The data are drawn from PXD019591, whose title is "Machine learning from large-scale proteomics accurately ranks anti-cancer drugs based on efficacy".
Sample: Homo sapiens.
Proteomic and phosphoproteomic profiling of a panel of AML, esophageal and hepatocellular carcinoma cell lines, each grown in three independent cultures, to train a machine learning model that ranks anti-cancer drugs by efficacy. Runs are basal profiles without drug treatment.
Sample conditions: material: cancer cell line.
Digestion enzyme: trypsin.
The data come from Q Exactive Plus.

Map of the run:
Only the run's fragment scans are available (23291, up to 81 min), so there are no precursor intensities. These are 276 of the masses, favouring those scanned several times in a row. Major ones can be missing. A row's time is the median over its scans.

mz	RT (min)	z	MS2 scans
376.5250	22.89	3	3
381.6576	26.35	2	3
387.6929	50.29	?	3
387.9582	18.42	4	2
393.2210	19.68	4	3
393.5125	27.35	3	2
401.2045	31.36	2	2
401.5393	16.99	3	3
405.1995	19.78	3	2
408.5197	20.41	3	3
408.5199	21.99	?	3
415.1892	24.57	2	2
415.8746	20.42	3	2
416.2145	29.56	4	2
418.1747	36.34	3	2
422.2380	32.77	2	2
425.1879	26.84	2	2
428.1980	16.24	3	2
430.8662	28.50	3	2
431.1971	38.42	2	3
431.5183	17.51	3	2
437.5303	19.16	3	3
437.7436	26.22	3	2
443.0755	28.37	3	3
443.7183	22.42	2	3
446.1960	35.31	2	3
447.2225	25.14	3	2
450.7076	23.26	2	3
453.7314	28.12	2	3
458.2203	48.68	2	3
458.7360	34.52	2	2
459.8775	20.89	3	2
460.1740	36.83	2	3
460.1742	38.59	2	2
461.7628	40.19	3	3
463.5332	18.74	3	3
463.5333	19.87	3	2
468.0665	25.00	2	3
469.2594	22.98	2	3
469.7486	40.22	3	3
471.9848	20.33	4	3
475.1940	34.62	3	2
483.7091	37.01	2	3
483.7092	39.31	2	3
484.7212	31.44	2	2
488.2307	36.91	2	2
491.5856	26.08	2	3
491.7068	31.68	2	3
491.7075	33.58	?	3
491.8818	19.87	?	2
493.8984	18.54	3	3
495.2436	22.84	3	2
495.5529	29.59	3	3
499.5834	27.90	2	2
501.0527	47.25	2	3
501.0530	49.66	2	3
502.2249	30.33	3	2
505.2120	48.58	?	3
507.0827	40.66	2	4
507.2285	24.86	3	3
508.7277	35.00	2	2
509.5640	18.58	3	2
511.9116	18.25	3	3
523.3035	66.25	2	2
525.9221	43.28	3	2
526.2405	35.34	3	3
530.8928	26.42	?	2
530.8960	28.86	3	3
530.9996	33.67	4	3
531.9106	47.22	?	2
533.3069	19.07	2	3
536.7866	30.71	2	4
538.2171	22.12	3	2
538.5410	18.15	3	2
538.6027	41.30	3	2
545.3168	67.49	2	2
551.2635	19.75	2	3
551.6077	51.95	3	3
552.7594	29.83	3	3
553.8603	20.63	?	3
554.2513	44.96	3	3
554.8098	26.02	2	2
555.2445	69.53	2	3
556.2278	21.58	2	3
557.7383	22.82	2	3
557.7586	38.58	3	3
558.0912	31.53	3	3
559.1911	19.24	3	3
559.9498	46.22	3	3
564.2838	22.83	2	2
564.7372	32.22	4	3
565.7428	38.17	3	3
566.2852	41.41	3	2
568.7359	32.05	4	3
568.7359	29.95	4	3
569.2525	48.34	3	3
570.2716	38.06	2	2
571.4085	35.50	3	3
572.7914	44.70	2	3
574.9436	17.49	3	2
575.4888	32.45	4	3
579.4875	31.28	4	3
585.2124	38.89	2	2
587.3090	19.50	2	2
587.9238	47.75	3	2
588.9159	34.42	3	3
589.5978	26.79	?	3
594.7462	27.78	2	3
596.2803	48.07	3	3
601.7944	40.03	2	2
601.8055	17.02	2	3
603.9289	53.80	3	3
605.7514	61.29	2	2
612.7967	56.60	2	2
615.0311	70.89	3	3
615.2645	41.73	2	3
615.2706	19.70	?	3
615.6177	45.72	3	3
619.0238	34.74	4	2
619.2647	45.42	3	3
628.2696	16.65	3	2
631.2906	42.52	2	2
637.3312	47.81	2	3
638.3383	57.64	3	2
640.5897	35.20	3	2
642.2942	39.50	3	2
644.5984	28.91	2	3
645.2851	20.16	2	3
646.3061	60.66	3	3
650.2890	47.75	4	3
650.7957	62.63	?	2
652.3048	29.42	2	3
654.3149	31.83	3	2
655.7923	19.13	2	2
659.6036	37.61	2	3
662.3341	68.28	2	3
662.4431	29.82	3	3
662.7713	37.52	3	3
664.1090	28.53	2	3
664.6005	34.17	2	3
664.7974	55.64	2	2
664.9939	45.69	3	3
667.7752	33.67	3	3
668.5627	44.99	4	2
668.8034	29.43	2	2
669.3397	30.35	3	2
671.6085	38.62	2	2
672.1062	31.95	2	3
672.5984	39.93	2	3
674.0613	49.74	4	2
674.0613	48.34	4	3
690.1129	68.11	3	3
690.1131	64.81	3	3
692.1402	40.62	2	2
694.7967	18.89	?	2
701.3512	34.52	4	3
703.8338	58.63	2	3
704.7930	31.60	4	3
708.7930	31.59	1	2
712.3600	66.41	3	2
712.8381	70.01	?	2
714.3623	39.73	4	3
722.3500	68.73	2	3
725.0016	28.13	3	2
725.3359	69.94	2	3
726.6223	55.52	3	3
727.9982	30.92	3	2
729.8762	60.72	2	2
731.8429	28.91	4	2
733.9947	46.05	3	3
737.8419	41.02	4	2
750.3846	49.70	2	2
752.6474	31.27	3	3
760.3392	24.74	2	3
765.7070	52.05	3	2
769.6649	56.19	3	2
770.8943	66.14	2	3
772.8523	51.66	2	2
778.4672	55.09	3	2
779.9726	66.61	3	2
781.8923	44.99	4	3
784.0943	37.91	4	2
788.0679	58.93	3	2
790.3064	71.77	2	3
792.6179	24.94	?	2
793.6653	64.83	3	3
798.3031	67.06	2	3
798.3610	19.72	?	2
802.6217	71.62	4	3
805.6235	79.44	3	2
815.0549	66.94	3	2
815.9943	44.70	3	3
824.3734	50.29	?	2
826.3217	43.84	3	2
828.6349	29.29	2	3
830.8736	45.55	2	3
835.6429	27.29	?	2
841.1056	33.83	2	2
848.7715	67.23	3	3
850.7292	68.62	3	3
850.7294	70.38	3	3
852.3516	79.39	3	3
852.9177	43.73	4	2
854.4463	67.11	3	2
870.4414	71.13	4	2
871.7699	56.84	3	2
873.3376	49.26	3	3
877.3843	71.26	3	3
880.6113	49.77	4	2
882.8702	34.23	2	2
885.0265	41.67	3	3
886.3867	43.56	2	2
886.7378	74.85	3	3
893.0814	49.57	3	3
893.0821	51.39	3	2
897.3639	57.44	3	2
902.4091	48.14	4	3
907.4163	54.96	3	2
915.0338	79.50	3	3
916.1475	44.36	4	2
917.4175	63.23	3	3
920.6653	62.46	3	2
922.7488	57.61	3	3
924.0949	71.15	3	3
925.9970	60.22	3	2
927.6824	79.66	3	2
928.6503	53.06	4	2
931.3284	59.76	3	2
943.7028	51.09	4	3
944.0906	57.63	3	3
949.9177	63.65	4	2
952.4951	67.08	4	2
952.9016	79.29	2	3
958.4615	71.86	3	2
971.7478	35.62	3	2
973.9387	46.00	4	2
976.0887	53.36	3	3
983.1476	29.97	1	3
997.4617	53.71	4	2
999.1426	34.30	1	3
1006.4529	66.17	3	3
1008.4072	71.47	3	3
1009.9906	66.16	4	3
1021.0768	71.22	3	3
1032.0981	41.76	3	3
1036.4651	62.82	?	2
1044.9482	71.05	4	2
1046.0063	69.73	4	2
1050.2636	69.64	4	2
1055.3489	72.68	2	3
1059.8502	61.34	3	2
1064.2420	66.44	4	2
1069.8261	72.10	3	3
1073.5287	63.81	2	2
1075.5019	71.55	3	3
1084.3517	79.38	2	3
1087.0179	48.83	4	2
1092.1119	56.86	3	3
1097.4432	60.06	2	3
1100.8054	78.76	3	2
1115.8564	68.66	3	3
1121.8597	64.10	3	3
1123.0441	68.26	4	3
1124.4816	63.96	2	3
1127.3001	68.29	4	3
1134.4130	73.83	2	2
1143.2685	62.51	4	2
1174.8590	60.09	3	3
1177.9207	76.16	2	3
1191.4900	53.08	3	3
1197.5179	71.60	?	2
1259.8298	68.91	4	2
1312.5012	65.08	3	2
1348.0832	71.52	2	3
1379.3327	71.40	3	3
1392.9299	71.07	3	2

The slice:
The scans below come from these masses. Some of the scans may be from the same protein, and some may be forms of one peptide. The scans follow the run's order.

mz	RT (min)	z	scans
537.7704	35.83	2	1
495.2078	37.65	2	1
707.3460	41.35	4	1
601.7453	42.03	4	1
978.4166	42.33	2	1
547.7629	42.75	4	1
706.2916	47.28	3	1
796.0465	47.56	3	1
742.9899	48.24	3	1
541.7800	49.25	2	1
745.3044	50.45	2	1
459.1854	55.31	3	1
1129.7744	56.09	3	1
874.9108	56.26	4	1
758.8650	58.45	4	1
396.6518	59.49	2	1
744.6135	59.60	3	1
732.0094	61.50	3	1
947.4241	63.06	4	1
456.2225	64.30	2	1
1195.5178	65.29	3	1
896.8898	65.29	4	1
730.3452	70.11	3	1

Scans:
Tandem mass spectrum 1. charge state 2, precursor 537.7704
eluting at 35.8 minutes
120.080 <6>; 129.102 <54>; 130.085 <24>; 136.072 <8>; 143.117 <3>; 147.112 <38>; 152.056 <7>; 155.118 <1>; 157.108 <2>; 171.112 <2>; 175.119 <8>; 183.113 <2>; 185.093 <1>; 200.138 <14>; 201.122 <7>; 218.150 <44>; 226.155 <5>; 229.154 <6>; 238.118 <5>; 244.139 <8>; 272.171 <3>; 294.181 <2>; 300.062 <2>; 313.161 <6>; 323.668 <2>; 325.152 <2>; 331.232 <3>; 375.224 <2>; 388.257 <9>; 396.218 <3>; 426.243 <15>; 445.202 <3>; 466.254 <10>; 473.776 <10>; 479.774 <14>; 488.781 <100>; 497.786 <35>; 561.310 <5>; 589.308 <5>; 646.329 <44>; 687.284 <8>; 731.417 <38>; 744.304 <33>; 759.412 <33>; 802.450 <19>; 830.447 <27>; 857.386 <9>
What it could be: {"RSS[Phospho]LYGIAK": "probable"}
Source protein: DENN domain-containing protein 4C (DENND4C, Q5VZ89)
Marked peaks: 147.112 -> y1, 218.150 -> y2, 331.232 -> y3, 388.257 -> y4, 244.139 -> b2, 687.284 -> b5, 744.304 -> b6, 857.386 -> b7, 129.102 -> y1-H2O, 130.085 -> y1-NH3, 200.138 -> y2-H2O, 201.122 -> y2-NH3, 313.161 -> b3-H3PO4, 426.243 -> b4-H3PO4, 589.308 -> b5-H3PO4, 646.329 -> b6-H3PO4, 323.668 -> b6-H3PO4^2, 759.412 -> b7-H3PO4, 830.447 -> b8-H3PO4, 488.781 -> prec-H3PO4^2, 143.117 -> internal-GI-CO, 171.112 -> internal-GI

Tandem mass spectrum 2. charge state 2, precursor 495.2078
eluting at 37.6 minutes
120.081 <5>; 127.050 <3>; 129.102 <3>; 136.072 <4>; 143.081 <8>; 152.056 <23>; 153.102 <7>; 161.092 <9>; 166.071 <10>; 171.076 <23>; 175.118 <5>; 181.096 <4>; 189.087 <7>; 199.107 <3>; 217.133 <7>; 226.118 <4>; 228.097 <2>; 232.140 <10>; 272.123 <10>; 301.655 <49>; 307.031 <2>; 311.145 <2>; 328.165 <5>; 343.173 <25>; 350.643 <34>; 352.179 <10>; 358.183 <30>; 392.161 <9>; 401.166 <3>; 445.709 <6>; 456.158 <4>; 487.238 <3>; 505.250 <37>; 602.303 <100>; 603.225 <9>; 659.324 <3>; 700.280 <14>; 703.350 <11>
What it could be: {"TSTPFGS[Phospho]GR": "confident"}
Source protein: M-phase-specific PLK1-interacting protein (MPLKIP, Q8TAP9)
Marked peaks: 175.118 -> y1, 232.140 -> y2, 456.158 -> y4, 603.225 -> y5, 700.280 -> y6, 350.643 -> y6^2, 401.166 -> y7^2, 189.087 -> b2, 358.183 -> y4-H3PO4, 505.250 -> y5-H3PO4, 602.303 -> y6-H3PO4, 301.655 -> y6-H3PO4^2, 703.350 -> y7-H3PO4, 352.179 -> y7-H3PO4^2, 392.161 -> y7-H2O^2, 171.076 -> b2-H2O, 272.123 -> b3-H2O, 161.092 -> a2, 181.096 -> internal-TP-H2O, 199.107 -> internal-TP, 120.081 -> imm. F

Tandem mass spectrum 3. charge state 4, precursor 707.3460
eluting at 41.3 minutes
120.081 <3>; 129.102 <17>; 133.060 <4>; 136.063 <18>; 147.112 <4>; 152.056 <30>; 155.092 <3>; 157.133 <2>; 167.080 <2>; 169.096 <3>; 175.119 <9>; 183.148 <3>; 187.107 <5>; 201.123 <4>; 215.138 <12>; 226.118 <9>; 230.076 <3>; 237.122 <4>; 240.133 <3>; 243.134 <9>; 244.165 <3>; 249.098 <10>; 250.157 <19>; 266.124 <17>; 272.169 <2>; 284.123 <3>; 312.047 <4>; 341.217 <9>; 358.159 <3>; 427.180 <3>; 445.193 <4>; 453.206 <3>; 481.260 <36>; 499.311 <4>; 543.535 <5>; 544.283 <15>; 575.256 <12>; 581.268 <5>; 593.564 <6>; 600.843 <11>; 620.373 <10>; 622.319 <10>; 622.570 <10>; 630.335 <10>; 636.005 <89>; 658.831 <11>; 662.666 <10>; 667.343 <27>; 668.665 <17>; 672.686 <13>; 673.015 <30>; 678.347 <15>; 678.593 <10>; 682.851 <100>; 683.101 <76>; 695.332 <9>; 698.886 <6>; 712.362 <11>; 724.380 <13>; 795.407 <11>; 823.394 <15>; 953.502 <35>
What it could be: {"LEDSLHQPLQGS[Phospho]PTRPASAFDRPAR": "likely", "LEDSLHQPLQGSPT[Phospho]RPASAFDRPAR": "unlikely"}
The peaks do not settle the modification site.
Source protein: Microtubule organization protein AKNA (AKNA, Q7Z591)
Marked peaks for the first candidate: 175.119 -> y1, 499.311 -> y4, 250.157 -> y4^2, 544.283 -> y10^2, 481.260 -> y13^3, 668.665 -> y18^3, 243.134 -> b2, 358.159 -> b3, 445.193 -> b4, 695.332 -> b6, 823.394 -> b7, 953.502 -> y18-H3PO4^2, 427.180 -> b4-H2O, 215.138 -> a2, 667.343 -> a6, 682.851 -> prec-H3PO4^4, 453.206 -> internal-DSLH, 120.081 -> imm. F, 683.101 -> prec-H3PO4^4 iso1

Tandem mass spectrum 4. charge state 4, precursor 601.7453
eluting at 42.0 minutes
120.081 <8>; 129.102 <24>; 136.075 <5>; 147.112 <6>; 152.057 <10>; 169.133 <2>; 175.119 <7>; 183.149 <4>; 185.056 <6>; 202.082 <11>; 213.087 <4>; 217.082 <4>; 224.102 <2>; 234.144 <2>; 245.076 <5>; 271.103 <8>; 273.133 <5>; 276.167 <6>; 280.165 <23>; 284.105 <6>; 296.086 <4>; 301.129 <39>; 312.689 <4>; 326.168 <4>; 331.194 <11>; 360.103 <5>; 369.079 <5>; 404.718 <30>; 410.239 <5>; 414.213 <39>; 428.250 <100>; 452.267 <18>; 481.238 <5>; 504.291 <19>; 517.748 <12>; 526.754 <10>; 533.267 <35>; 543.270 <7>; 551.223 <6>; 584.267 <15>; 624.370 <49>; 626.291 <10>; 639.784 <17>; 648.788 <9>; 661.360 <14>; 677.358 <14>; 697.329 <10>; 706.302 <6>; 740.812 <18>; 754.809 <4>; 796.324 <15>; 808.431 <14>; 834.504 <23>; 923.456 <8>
What it could be: {"YHLPDAES[Phospho]DEDEDFKEQTR": "confident"}
Source protein: Septin-2 (SEPTIN2, Q15019)
Marked peaks: 175.119 -> y1, 276.167 -> y2, 533.267 -> y4, 661.360 -> y5, 808.431 -> y6, 404.718 -> y6^2, 923.456 -> y7, 526.754 -> y8^2, 584.267 -> y9^2, 648.788 -> y10^2, 706.302 -> y11^2, 301.129 -> b2, 414.213 -> b3, 626.291 -> b5, 697.329 -> b6, 517.748 -> y8-H2O^2, 639.784 -> y10-H2O^2, 740.812 -> y12-H3PO4^2, 273.133 -> a2, 213.087 -> internal-PD, 217.082 -> internal-DE-CO, 245.076 -> internal-DE, 326.168 -> internal-LPD, 360.103 -> internal-DED, 120.081 -> imm. F, 136.075 -> imm. Y

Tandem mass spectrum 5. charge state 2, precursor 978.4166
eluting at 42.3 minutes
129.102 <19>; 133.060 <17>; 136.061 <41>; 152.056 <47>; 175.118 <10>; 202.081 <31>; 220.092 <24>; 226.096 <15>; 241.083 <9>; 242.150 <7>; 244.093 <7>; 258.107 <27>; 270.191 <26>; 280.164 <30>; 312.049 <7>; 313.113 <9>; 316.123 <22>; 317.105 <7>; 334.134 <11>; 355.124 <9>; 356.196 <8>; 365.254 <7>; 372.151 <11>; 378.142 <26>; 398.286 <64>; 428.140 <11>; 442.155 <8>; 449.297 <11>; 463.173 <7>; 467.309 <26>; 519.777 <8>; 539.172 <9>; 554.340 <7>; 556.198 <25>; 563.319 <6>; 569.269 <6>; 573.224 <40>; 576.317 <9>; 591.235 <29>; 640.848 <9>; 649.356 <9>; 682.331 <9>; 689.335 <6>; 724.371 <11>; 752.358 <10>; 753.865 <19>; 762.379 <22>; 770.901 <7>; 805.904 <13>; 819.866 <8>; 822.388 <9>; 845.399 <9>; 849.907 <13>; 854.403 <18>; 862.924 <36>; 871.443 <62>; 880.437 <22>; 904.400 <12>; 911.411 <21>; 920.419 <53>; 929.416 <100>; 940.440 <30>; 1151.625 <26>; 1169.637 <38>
What it could be: {"RLKS[Phospho]STS[Phospho]FANIQENSN": "unlikely", "RLKSS[Phospho]TS[Phospho]FANIQENSN": "unlikely", "RLKS[Phospho]ST[Phospho]SFANIQENSN": "unlikely", "RLKSST[Phospho]S[Phospho]FANIQENSN": "unlikely"}
The peaks do not settle the modification site.
Source protein: Osteopetrosis-associated transmembrane protein 1 (OSTM1, Q86WC4)
Marked peaks for the first candidate: 133.060 -> y1, 220.092 -> y2, 334.134 -> y3, 463.173 -> y4, 591.235 -> y5, 270.191 -> b2, 398.286 -> b3, 202.081 -> y2-H2O, 316.123 -> y3-H2O, 317.105 -> y3-NH3, 573.224 -> y5-H2O, 467.309 -> b4-H3PO4, 554.340 -> b5-H3PO4, 822.388 -> b7-H3PO4, 929.416 -> prec-H3PO4^2, 372.151 -> internal-QEN

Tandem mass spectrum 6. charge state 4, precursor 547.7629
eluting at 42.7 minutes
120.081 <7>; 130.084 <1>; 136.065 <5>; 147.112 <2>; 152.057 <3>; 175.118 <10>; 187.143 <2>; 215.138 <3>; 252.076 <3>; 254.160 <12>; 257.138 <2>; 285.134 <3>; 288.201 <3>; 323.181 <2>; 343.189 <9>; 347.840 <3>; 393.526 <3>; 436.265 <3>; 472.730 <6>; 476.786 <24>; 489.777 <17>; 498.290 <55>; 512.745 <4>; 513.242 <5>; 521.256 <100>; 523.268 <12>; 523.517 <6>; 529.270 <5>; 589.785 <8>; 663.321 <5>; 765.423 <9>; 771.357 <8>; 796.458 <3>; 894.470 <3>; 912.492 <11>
What it could be: {"RPS[Phospho]LLSEFHPGSDRPQER": "confident"}
Source protein: Nuclear receptor corepressor 1 (NCOR1, O75376)
Marked peaks: 175.118 -> y1, 529.270 -> y4, 343.189 -> y5^2, 472.730 -> y8^2, 521.256 -> y9^2, 347.840 -> y9^3, 589.785 -> y10^2, 393.526 -> y10^3, 663.321 -> y11^2, 771.357 -> y13^2, 254.160 -> b2, 512.745 -> y9-NH3^2, 323.181 -> b3-H3PO4, 436.265 -> b4-H3PO4, 765.423 -> b7-H3PO4, 912.492 -> b8-H3PO4, 523.268 -> prec-H3PO4^4, 257.138 -> internal-FH-CO, 285.134 -> internal-FH, 513.242 -> internal-PGSDR, 120.081 -> imm. F, 523.517 -> prec-H3PO4^4 iso1

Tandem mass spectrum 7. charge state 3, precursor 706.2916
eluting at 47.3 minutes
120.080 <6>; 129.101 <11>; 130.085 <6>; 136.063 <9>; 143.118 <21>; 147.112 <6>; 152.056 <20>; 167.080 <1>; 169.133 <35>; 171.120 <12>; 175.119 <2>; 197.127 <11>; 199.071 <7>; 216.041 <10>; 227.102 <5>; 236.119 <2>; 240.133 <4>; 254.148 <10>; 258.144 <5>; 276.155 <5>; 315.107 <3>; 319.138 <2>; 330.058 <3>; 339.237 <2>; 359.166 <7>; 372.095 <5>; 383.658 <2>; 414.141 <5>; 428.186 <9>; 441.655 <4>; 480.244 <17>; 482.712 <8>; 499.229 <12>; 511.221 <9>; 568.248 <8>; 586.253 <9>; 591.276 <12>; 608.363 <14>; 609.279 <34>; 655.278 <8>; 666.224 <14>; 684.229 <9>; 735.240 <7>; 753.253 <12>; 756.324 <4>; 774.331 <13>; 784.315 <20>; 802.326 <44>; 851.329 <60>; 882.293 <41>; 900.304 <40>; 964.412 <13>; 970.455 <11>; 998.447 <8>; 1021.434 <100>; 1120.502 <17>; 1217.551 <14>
What it could be: {"RSDS[Phospho]ASSEPVGIY[Phospho]QGFEK": "probable"}
Source protein: Protein kinase C delta type (PRKCD, Q05655)
Marked peaks: 147.112 -> y1, 276.155 -> y2, 480.244 -> y4, 851.329 -> y6, 964.412 -> y7, 482.712 -> y7^2, 1021.434 -> y8, 511.221 -> y8^2, 1120.502 -> y9, 1217.551 -> y10, 609.279 -> y10^2, 359.166 -> b3, 684.229 -> b6, 900.304 -> b8, 129.101 -> y1-H2O, 130.085 -> y1-NH3, 258.144 -> y2-H2O, 591.276 -> y5-NH3, 428.186 -> b4-H3PO4, 499.229 -> b5-H3PO4, 586.253 -> b6-H3PO4, 666.224 -> b6-H2O, 753.253 -> b7-H2O, 802.326 -> b8-H3PO4, 882.293 -> b8-H2O, 441.655 -> b8-H2O^2, 998.447 -> b10-H3PO4, 169.133 -> internal-PV-CO, 197.127 -> internal-PV, 227.102 -> internal-EP, 254.148 -> internal-PVG, 372.095 -> internal-Y[Phospho]Q, 414.141 -> internal-GIY[Phospho], 120.080 -> imm. F, 216.041 -> imm. Y(ph)

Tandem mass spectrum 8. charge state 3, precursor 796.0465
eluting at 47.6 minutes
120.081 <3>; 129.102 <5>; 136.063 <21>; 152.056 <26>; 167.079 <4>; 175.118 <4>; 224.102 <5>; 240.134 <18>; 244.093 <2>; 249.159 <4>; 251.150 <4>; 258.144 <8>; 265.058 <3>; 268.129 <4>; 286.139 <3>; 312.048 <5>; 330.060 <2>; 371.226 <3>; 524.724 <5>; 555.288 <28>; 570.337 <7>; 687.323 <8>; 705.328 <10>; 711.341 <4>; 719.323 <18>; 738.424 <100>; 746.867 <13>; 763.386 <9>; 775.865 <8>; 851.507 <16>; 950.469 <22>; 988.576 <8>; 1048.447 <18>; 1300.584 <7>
What it could be: {"S[Phospho]PTM[Oxidation]EQAVQTASAHLPAPAAVGR": "possible", "SPTM[Oxidation]EQAVQTAS[Phospho]AHLPAPAAVGR": "unlikely", "SPTM[Oxidation]EQAVQT[Phospho]ASAHLPAPAAVGR": "unlikely"}
The peaks do not settle the modification site.
Source protein: Protein LSM14 homolog A (LSM14A, Q8ND56)
Marked peaks for the first candidate: 175.118 -> y1, 570.337 -> y6, 738.424 -> y8, 851.507 -> y9, 988.576 -> y10, 265.058 -> b2, 167.079 -> b2-H3PO4, 268.129 -> b3-H3PO4, 1300.584 -> b13-H3PO4, 719.323 -> b14-H3PO4^2, 775.865 -> b15-H3PO4^2, 763.386 -> prec-H3PO4^3, 240.134 -> internal-APA, 251.150 -> internal-HL

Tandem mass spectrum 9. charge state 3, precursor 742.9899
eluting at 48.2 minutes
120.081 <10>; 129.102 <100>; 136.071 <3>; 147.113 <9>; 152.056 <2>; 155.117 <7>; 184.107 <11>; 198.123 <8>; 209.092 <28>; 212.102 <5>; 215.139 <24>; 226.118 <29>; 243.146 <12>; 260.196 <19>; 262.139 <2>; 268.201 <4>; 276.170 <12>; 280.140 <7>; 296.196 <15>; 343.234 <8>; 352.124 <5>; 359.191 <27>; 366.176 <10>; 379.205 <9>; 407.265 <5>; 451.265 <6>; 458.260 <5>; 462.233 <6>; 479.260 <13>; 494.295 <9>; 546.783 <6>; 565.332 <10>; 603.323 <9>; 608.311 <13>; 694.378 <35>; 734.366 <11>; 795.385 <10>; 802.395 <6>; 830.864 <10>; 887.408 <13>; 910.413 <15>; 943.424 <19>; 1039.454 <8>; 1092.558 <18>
What it could be: {"NKPGPNIES[Phospho]GNEDDDASFKI": "probable"}
Source protein: Eukaryotic translation initiation factor 5B (EIF5B, O60841)
Marked peaks: 260.196 -> y2, 407.265 -> y3, 494.295 -> y4, 565.332 -> y5, 795.385 -> y7, 910.413 -> y8, 1039.454 -> y9, 243.146 -> b2, 608.311 -> b6, 226.118 -> b2-NH3, 379.205 -> b4-H2O, 366.176 -> internal-PGPN, 479.260 -> internal-PGPNI, 120.081 -> imm. F

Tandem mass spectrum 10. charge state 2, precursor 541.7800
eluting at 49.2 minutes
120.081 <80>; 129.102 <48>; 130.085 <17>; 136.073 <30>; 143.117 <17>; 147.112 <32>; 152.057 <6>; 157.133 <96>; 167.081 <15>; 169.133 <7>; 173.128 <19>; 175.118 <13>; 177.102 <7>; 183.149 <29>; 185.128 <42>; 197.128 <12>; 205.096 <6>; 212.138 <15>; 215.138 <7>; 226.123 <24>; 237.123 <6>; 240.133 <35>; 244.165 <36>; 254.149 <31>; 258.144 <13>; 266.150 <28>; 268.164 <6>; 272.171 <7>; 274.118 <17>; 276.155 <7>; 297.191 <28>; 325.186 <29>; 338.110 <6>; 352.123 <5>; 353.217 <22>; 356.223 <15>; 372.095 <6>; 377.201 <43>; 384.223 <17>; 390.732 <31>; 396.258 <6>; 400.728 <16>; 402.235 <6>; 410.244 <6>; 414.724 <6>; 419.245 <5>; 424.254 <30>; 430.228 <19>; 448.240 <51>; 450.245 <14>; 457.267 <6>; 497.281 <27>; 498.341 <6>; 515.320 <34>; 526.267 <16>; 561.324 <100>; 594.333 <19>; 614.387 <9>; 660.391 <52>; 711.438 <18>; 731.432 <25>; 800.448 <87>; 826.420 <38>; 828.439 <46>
What it could be: {"ALS[Phospho]AVIATEK": "confident"}
Source protein: Golgin subfamily A member 8N (GOLGA8N, F8WBI6) (or a close relative)
Marked peaks: 147.112 -> y1, 276.155 -> y2, 377.201 -> y3, 448.240 -> y4, 561.324 -> y5, 660.391 -> y6, 731.432 -> y7, 185.128 -> b2, 352.123 -> b3, 129.102 -> y1-H2O, 130.085 -> y1-NH3, 258.144 -> y2-H2O, 430.228 -> y4-H2O, 800.448 -> y8-H3PO4, 400.728 -> y8-H3PO4^2, 457.267 -> y9-H3PO4^2, 254.149 -> b3-H3PO4, 325.186 -> b4-H3PO4, 424.254 -> b5-H3PO4, 157.133 -> a2, 338.110 -> internal-S[Phospho]AV

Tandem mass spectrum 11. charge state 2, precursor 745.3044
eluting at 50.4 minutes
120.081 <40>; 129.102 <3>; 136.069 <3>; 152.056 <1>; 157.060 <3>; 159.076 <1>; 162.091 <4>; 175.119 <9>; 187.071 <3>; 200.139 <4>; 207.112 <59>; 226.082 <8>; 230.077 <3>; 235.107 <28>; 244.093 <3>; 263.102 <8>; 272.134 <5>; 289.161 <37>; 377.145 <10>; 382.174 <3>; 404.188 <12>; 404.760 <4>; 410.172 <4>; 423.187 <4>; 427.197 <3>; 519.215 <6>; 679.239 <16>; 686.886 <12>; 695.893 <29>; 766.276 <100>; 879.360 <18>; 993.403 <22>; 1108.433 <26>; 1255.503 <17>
What it could be: {"SFFDNISC[Carbamidomethyl]DDNR": "confident"}
Source protein: Protein LSM14 homolog A (LSM14A, Q8ND56)
Marked peaks: 175.119 -> y1, 289.161 -> y2, 404.188 -> y3, 519.215 -> y4, 679.239 -> y5, 766.276 -> y6, 879.360 -> y7, 993.403 -> y8, 1108.433 -> y9, 1255.503 -> y10, 235.107 -> b2, 382.174 -> b3, 272.134 -> y2-NH3, 207.112 -> a2, 230.077 -> internal-DN, 263.102 -> internal-FD, 377.145 -> internal-FDN, 410.172 -> internal-FFD, 120.081 -> imm. F

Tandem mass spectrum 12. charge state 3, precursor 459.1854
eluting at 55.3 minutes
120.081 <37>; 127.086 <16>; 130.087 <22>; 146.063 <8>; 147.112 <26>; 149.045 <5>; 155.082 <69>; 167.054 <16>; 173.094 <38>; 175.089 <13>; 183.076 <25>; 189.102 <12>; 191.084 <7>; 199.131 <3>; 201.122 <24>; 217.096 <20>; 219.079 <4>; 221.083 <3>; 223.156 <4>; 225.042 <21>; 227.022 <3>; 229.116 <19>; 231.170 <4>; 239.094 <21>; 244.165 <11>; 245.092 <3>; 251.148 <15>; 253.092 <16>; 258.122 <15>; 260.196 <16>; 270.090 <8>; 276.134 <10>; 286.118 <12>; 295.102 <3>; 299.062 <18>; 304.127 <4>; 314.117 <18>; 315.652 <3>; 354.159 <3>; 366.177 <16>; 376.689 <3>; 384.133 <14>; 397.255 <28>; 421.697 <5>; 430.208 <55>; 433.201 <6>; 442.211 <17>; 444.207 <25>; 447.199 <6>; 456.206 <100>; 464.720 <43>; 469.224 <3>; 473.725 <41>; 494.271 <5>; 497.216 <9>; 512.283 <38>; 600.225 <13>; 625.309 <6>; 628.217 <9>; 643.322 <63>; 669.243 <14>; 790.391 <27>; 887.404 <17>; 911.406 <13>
What it could be: {"EAMSS[Phospho]FMDHLK": "probable", "EAMS[Phospho]SFMDHLK": "unlikely"}
The peaks do not settle the modification site.
Source protein: Golgin subfamily A member 8N (GOLGA8N, F8WBI6) (or a close relative)
Marked peaks for the first candidate: 147.112 -> y1, 260.196 -> y2, 397.255 -> y3, 199.131 -> y3^2, 512.283 -> y4, 643.322 -> y5, 790.391 -> y6, 130.087 -> y1-NH3, 494.271 -> y4-H2O, 625.309 -> y5-H2O, 430.208 -> y7-H3PO4^2, 473.725 -> y8-H3PO4^2, 183.076 -> b2-H2O, 314.117 -> b3-H2O, 173.094 -> a2, 366.177 -> internal-DHL, 384.133 -> internal-MDH, 497.216 -> internal-MDHL, 120.081 -> imm. F

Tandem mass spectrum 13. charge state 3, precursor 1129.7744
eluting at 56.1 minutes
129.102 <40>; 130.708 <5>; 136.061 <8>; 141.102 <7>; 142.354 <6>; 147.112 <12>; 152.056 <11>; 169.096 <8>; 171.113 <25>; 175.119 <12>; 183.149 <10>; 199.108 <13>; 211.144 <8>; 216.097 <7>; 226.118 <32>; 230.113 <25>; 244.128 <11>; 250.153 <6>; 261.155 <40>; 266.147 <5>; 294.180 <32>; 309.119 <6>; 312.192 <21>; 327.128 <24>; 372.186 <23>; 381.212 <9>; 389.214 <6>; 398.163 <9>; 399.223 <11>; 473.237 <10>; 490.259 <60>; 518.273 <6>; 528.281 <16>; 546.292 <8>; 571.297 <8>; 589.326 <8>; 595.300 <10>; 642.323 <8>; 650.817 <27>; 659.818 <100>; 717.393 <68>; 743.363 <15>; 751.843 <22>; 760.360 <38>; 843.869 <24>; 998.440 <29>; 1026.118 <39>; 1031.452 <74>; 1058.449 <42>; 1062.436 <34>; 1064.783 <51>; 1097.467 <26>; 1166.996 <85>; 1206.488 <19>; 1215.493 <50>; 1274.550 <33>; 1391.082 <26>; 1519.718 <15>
What it could be: {"TPLSFTNPLHS[Phospho]DDS[Phospho]DS[Phospho]DERNSDGAVTQNK": "possible", "TPLSFTNPLHS[Phospho]DDS[Phospho]DSDERNS[Phospho]DGAVTQNK": "possible"}
The peaks do not settle the modification site.
Source protein: Tyrosine-protein phosphatase non-receptor type 12 (PTPN12, Q05209), if the peptide is right
Marked peaks for the first candidate: 147.112 -> y1, 261.155 -> y2, 389.214 -> y3, 490.259 -> y4, 589.326 -> y5, 717.393 -> y7, 595.300 -> y11^2, 659.818 -> y12^2, 199.108 -> b2, 312.192 -> b3, 399.223 -> b4, 546.292 -> b5, 129.102 -> y1-H2O, 244.128 -> y2-NH3, 372.186 -> y3-NH3, 473.237 -> y4-NH3, 650.817 -> y12-H2O^2, 751.843 -> y14-H3PO4^2, 294.180 -> b3-H2O, 381.212 -> b4-H2O, 528.281 -> b5-H2O, 743.363 -> b7-H2O, 171.113 -> a2

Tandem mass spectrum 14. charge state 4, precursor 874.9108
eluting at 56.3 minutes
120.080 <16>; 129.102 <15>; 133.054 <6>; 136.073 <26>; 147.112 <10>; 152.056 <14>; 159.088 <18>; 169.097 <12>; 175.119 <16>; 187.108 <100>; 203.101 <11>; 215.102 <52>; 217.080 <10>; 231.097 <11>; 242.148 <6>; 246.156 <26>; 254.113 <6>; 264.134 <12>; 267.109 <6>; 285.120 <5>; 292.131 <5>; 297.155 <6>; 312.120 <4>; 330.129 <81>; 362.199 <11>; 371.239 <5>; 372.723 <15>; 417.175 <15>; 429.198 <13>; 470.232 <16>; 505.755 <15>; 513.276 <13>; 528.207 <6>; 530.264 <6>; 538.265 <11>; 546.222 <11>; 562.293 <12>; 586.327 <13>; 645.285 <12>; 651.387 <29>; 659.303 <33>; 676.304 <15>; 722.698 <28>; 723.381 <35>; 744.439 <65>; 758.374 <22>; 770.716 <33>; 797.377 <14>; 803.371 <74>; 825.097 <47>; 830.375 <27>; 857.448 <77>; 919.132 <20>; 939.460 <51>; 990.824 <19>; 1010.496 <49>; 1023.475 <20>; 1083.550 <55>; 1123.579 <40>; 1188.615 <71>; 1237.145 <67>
What it could be: {"DVDVSEDS[Phospho]PPPLPERTPESFVLASEHNTPVR": "probable", "DVDVS[Phospho]EDSPPPLPERTPESFVLASEHNTPVR": "unlikely"}
The peaks do not settle the modification site.
Source protein: Tyrosine-protein phosphatase non-receptor type 12 (PTPN12, Q05209)
Marked peaks for the first candidate: 175.119 -> y1, 371.239 -> y3, 586.327 -> y5, 723.381 -> y6, 362.199 -> y6^2, 939.460 -> y8, 470.232 -> y8^2, 1010.496 -> y9, 505.755 -> y9^2, 1123.579 -> y10, 562.293 -> y10^2, 1083.550 -> y19^2, 722.698 -> y19^3, 1188.615 -> y21^2, 1237.145 -> y22^2, 825.097 -> y22^3, 857.448 -> y23^3, 1023.475 -> y27^3, 215.102 -> b2, 330.129 -> b3, 429.198 -> b4, 312.120 -> b3-H2O, 187.108 -> a2, 217.080 -> internal-SE, 267.109 -> internal-EH, 120.080 -> imm. F

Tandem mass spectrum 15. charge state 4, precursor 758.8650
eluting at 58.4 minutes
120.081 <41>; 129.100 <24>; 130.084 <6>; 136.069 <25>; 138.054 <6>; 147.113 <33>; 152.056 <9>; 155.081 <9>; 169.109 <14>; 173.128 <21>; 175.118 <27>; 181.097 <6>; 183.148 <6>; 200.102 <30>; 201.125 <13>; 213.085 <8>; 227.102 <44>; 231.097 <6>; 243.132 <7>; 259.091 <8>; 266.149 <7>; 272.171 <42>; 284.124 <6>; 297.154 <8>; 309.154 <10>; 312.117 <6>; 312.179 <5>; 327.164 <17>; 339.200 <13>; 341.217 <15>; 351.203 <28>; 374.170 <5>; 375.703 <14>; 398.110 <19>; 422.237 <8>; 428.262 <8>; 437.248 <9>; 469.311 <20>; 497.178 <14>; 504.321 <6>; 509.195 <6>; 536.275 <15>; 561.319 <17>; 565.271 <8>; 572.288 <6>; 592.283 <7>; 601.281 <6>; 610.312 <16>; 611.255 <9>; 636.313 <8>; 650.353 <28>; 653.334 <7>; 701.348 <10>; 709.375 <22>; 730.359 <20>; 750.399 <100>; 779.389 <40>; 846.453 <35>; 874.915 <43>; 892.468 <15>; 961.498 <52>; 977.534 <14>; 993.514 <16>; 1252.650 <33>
What it could be: {"QQPTQFINPETPGY[Phospho]VGFANLPNQVHR": "probable"}
Source protein: Septin-2 (SEPTIN2, Q15019)
Marked peaks: 175.118 -> y1, 312.179 -> y2, 750.399 -> y6, 375.703 -> y6^2, 977.534 -> y8, 1252.650 -> y11, 874.915 -> y15^2, 636.313 -> y5-NH3, 846.453 -> y7-NH3, 565.271 -> b5-H2O, 309.154 -> internal-QPT-H2O, 327.164 -> internal-QPT, 398.110 -> internal-PGY[Phospho], 497.178 -> internal-PGY[Phospho]V, 120.081 -> imm. F

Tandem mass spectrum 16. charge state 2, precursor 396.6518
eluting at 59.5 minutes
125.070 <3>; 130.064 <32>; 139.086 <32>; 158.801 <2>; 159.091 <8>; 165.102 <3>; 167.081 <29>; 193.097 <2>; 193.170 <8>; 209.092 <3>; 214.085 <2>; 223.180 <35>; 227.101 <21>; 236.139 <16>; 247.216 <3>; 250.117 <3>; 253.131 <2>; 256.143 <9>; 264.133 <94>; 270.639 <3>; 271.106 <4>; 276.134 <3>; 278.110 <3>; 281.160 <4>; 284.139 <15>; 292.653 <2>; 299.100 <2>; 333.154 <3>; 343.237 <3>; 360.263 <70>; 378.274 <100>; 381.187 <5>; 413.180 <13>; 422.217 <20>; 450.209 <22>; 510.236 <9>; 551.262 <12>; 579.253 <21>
What it could be: not identified

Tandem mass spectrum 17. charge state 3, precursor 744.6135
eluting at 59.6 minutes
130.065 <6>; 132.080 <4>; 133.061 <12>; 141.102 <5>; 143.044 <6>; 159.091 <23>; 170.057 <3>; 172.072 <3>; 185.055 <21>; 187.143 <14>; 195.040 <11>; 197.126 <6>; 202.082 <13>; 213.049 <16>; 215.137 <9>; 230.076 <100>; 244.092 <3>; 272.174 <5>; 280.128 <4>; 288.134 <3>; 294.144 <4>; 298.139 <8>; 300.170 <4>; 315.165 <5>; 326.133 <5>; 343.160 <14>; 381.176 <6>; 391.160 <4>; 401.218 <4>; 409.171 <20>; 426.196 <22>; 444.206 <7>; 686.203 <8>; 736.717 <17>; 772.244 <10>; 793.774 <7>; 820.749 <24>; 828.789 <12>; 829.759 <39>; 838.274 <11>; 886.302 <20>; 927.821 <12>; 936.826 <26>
What it could be: {"YLSADSGDADDS[Phospho]DADLGS[Phospho]AVK": "unlikely", "YLS[Phospho]ADSGDADDSDADLGS[Phospho]AVK": "unlikely", "YLSADS[Phospho]GDADDSDADLGS[Phospho]AVK": "unlikely", "Y[Phospho]LSADSGDADDSDADLGS[Phospho]AVK": "unlikely"}
The peaks do not settle the modification site.
Source protein: Transcription termination factor 1 (TTF1, Q15361), if the peptide is right
Marked peaks for the first candidate: nothing assigned

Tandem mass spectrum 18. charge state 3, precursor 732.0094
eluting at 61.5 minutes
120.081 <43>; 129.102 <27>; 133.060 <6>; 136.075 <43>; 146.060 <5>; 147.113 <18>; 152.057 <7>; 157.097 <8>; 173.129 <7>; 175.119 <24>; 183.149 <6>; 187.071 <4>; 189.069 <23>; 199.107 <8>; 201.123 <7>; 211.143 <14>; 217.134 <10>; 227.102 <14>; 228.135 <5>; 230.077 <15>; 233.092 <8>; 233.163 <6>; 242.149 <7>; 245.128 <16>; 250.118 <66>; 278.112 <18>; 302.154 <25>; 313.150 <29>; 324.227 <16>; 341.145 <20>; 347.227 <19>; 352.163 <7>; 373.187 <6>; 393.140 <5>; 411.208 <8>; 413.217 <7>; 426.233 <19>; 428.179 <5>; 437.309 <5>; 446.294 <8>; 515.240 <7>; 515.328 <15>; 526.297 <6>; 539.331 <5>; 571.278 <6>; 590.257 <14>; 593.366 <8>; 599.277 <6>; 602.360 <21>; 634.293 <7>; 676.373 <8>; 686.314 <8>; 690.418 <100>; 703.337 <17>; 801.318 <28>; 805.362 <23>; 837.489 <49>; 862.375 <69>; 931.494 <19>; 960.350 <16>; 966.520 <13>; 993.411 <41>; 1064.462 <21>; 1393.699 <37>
What it could be: {"NYDS[Phospho]KIPENSEFPFVSLK": "confident"}
Source protein: Lysine-specific demethylase RSBN1L (RSBN1L, Q6PCB5)
Marked peaks: 147.113 -> y1, 347.227 -> y3, 446.294 -> y4, 593.366 -> y5, 690.418 -> y6, 837.489 -> y7, 966.520 -> y8, 1393.699 -> y12, 278.112 -> b2, 393.140 -> b3, 801.318 -> b6, 129.102 -> y1-H2O, 590.257 -> b5-H3PO4, 703.337 -> b6-H3PO4, 250.118 -> a2, 173.129 -> internal-SL-CO, 183.149 -> internal-IP-CO, 199.107 -> internal-PE-CO, 201.123 -> internal-SL, 211.143 -> internal-IP, 217.134 -> internal-FP-CO, 227.102 -> internal-PE, 245.128 -> internal-FP, 341.145 -> internal-PEN, 428.179 -> internal-PENS, 120.081 -> imm. F, 136.075 -> imm. Y

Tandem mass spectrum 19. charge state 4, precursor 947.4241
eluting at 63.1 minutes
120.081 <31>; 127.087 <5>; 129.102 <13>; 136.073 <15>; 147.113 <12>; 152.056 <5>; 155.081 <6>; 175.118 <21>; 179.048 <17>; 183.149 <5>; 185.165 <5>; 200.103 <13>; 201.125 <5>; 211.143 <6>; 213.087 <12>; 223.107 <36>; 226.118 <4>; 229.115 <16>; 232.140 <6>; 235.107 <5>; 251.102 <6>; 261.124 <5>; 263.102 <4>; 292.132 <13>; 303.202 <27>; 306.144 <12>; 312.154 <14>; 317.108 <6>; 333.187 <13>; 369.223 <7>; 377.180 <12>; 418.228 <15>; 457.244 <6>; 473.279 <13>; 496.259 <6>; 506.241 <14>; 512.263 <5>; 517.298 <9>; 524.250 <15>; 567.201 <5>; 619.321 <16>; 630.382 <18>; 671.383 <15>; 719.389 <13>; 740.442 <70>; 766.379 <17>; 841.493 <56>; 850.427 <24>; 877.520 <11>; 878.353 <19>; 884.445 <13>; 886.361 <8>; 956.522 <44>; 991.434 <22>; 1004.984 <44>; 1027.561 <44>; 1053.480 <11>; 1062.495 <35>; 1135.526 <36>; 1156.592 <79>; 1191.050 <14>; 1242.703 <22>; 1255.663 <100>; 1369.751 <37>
What it could be: {"SYNDSPDVIVEAQFDGS[Phospho]DSEDGHGITQNVLVDGVK": "probable", "SYNDSPDVIVEAQFDGSDS[Phospho]EDGHGITQNVLVDGVK": "unlikely"}
The peaks do not settle the modification site.
Source protein: DIS3-like exonuclease 2 (DIS3L2, Q8IYB7)
Marked peaks for the first candidate: 147.113 -> y1, 303.202 -> y3, 418.228 -> y4, 517.298 -> y5, 630.382 -> y6, 1242.703 -> y12, 884.445 -> y17^2, 251.102 -> b2, 567.201 -> b5, 878.353 -> b8, 991.434 -> b9, 129.102 -> y1-H2O, 1004.984 -> y20-H3PO4^2, 1062.495 -> y21-H3PO4^2, 223.107 -> a2, 312.154 -> internal-PDV, 317.108 -> internal-NDS, 120.081 -> imm. F, 136.073 -> imm. Y

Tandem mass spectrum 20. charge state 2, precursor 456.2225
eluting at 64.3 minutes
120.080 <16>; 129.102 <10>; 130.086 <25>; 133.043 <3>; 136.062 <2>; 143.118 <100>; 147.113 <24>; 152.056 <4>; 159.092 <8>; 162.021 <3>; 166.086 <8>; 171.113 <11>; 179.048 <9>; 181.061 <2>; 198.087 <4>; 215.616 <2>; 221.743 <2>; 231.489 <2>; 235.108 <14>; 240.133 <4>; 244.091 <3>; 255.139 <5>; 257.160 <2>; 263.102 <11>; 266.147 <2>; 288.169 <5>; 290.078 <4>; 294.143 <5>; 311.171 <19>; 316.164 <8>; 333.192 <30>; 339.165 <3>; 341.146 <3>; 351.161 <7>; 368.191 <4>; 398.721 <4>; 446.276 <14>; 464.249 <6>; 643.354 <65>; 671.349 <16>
What it could be: {"GIS[Phospho]QLWK": "probable"}
Source protein: Nuclear envelope pore membrane protein POM 121 (POM121, Q96HA1) (or a close relative)
Marked peaks: 147.113 -> y1, 333.192 -> y2, 446.276 -> y3, 171.113 -> b2, 129.102 -> y1-H2O, 130.086 -> y1-NH3, 316.164 -> y2-NH3, 643.354 -> y5-H3PO4, 240.133 -> b3-H3PO4, 368.191 -> b4-H3PO4, 143.118 -> a2, 159.092 -> imm. W

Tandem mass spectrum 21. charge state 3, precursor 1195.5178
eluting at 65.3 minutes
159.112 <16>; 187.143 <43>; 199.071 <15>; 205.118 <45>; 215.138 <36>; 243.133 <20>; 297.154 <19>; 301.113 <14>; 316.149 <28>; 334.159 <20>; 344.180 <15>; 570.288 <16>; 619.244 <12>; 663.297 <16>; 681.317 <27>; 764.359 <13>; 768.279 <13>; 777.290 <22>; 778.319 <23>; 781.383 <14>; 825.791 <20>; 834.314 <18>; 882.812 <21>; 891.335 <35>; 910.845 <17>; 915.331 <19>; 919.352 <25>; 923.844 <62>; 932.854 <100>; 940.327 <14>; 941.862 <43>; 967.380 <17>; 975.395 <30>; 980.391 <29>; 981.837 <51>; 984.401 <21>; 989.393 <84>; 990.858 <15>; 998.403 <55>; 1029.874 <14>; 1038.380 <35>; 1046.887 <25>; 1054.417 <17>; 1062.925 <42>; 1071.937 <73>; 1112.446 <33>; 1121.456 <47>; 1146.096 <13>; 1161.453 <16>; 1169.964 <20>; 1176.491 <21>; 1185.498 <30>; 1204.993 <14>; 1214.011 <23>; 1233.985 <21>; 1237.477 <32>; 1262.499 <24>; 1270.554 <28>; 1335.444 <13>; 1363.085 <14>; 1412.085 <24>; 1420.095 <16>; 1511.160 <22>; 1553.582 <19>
What it could be: {"DQGS[Phospho]RHDSEQDNSDNNTIFVQGLGENVTIESV": "probable", "DQGSRHDS[Phospho]EQDNSDNNTIFVQGLGENVTIESV": "unlikely"}
The peaks do not settle the modification site.
Source protein: RNA-binding protein FUS (FUS, P35637)
Marked peaks for the first candidate: 205.118 -> y2, 334.159 -> y3, 301.113 -> b3, 1335.444 -> b11, 940.327 -> b16^2, 990.858 -> b17^2, 316.149 -> y3-H2O, 663.297 -> b6-H3PO4, 778.319 -> b7-H3PO4, 1237.477 -> b11-H3PO4, 619.244 -> b11-H3PO4^2, 1553.582 -> b14-H3PO4, 777.290 -> b14-H3PO4^2, 834.314 -> b15-H3PO4^2, 891.335 -> b16-H3PO4^2, 941.862 -> b17-H3PO4^2, 981.837 -> b17-H2O^2, 998.403 -> b18-H3PO4^2, 1038.380 -> b18-H2O^2, 1071.937 -> b19-H3PO4^2, 1121.456 -> b20-H3PO4^2, 1161.453 -> b20-H2O^2, 1185.498 -> b21-H3PO4^2, 1214.011 -> b22-H3PO4^2, 1270.554 -> b23-H3PO4^2, 187.143 -> internal-TI-CO, 215.138 -> internal-TI, 243.133 -> internal-IE, 344.180 -> internal-TIE

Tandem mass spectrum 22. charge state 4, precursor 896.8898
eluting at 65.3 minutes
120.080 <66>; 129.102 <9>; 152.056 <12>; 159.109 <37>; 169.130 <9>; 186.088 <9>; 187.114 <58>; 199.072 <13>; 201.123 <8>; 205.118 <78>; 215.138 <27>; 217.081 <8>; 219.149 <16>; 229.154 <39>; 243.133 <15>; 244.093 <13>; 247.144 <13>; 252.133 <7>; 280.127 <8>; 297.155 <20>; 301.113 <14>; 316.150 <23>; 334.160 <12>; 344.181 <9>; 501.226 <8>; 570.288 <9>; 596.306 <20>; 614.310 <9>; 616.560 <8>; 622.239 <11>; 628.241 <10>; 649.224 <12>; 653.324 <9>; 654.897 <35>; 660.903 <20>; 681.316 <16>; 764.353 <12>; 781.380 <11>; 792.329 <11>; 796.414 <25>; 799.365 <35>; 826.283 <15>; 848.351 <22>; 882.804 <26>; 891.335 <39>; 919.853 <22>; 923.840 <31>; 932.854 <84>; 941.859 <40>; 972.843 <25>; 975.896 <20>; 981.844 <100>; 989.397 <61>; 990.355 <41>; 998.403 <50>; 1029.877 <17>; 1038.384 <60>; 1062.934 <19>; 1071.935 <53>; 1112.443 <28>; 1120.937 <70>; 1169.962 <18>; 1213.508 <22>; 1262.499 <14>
What it could be: {"DQGSRHDSEQDNS[Phospho]DNNTIFVQGLGENVTIESV": "unlikely", "DQGSRHDS[Phospho]EQDNSDNNTIFVQGLGENVTIESV": "unlikely", "DQGS[Phospho]RHDSEQDNSDNNTIFVQGLGENVTIESV": "unlikely"}
The peaks do not settle the modification site.
Source protein: RNA-binding protein FUS (FUS, P35637)
Marked peaks for the first candidate: 205.118 -> y2, 334.160 -> y3, 244.093 -> b2, 301.113 -> b3, 628.241 -> b11^2, 826.283 -> b14^2, 660.903 -> b17^3, 1120.937 -> b19^2, 316.150 -> y3-H2O, 891.335 -> b16-H3PO4^2, 941.859 -> b17-H3PO4^2, 981.844 -> b17-H2O^2, 998.403 -> b18-H3PO4^2, 1038.384 -> b18-H2O^2, 1071.935 -> b19-H3PO4^2, 186.088 -> internal-QG, 199.072 -> internal-SE-H2O, 201.123 -> internal-VT, 215.138 -> internal-TI, 217.081 -> internal-SE, 219.149 -> internal-FV-CO, 243.133 -> internal-IE, 247.144 -> internal-FV, 344.181 -> internal-TIE, 120.080 -> imm. F

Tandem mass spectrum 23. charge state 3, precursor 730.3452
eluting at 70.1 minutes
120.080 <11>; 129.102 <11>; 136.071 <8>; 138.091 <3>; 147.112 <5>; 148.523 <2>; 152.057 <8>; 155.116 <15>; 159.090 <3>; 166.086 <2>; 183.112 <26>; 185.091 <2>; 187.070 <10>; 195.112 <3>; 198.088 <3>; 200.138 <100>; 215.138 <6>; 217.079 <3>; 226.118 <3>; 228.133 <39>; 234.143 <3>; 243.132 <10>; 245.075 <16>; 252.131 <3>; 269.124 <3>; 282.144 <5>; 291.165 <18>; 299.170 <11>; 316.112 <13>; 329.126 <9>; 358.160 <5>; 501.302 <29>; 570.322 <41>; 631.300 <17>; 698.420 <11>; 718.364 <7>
What it could be: {"NLADEIESYMNLKS[Phospho]PLGSK": "confident"}
Source protein: DENN domain-containing protein 4C (DENND4C, Q5VZ89)
Marked peaks: 147.112 -> y1, 234.143 -> y2, 291.165 -> y3, 501.302 -> y5, 228.133 -> b2, 299.170 -> b3, 129.102 -> y1-H2O, 570.322 -> y6-H3PO4, 698.420 -> y7-H3PO4, 718.364 -> y13-H3PO4^2, 282.144 -> b3-NH3, 200.138 -> a2, 187.070 -> internal-AD, 215.138 -> internal-EI-CO, 217.079 -> internal-ES, 243.132 -> internal-EI, 245.075 -> internal-DE, 316.112 -> internal-ADE, 358.160 -> internal-DEI

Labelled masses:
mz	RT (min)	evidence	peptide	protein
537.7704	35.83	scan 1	RSS[Phospho]LYGIAK	DENND4C
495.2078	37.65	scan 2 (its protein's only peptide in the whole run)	TSTPFGS[Phospho]GR	MPLKIP (rests on one peptide)
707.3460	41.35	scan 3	LEDSLHQPLQGS[Phospho]PTRPASAFDRPAR (site uncertain)	AKNA
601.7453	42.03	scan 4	YHLPDAES[Phospho]DEDEDFKEQTR	SEPTIN2
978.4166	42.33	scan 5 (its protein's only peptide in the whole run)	RLKS[Phospho]STS[Phospho]FANIQENSN (site uncertain)	OSTM1 (rests on one peptide)
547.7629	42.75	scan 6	RPS[Phospho]LLSEFHPGSDRPQER	NCOR1
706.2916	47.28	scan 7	RSDS[Phospho]ASSEPVGIY[Phospho]QGFEK	PRKCD
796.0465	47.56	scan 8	S[Phospho]PTM[Oxidation]EQAVQTASAHLPAPAAVGR (site uncertain)	LSM14A
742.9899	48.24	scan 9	NKPGPNIES[Phospho]GNEDDDASFKI	EIF5B
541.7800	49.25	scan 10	ALS[Phospho]AVIATEK	GOLGA8N (or a close relative)
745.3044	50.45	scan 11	SFFDNISC[Carbamidomethyl]DDNR	LSM14A
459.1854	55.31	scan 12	EAMSS[Phospho]FMDHLK (site uncertain)	GOLGA8N (or a close relative)
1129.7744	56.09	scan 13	TPLSFTNPLHS[Phospho]DDS[Phospho]DS[Phospho]DERNSDGAVTQNK (only a guess)	PTPN12, if the peptide is right
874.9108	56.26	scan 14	DVDVSEDS[Phospho]PPPLPERTPESFVLASEHNTPVR (site uncertain)	PTPN12
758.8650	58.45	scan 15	QQPTQFINPETPGY[Phospho]VGFANLPNQVHR	SEPTIN2
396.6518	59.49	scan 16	unlabelled	-
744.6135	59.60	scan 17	YLSADSGDADDS[Phospho]DADLGS[Phospho]AVK (only a guess)	TTF1, if the peptide is right
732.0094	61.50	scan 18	NYDS[Phospho]KIPENSEFPFVSLK	RSBN1L
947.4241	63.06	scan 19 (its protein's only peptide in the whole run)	SYNDSPDVIVEAQFDGS[Phospho]DSEDGHGITQNVLVDGVK (site uncertain)	DIS3L2 (rests on one peptide)
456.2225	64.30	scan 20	GIS[Phospho]QLWK	POM121 (or a close relative)
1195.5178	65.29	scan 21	DQGS[Phospho]RHDSEQDNSDNNTIFVQGLGENVTIESV (site uncertain)	FUS
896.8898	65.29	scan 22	DQGSRHDSEQDNS[Phospho]DNNTIFVQGLGENVTIESV (site uncertain)	FUS
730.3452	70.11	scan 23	NLADEIESYMNLKS[Phospho]PLGSK	DENND4C

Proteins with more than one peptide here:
- Scans 1 and 23: 2 peptides of DENN domain-containing protein 4C (DENND4C, Q5VZ89). These scans cover residues 1182-1190 and 1231-1249 of its 1909 residues.
- Scans 4 and 15: 2 peptides of Septin-2 (SEPTIN2, Q15019). These scans cover residues 4-29 and 211-229 of its 361 residues.
- Scans 8 and 11: 2 peptides of Protein LSM14 homolog A (LSM14A, Q8ND56). These scans cover residues 192-214 and 368-379 of its 463 residues.
- Scans 10 and 12: 2 peptides of Golgin subfamily A member 8N (GOLGA8N, F8WBI6). These scans cover residues 183-192 and 454-464 of its 632 residues. Each could also come from a close relative.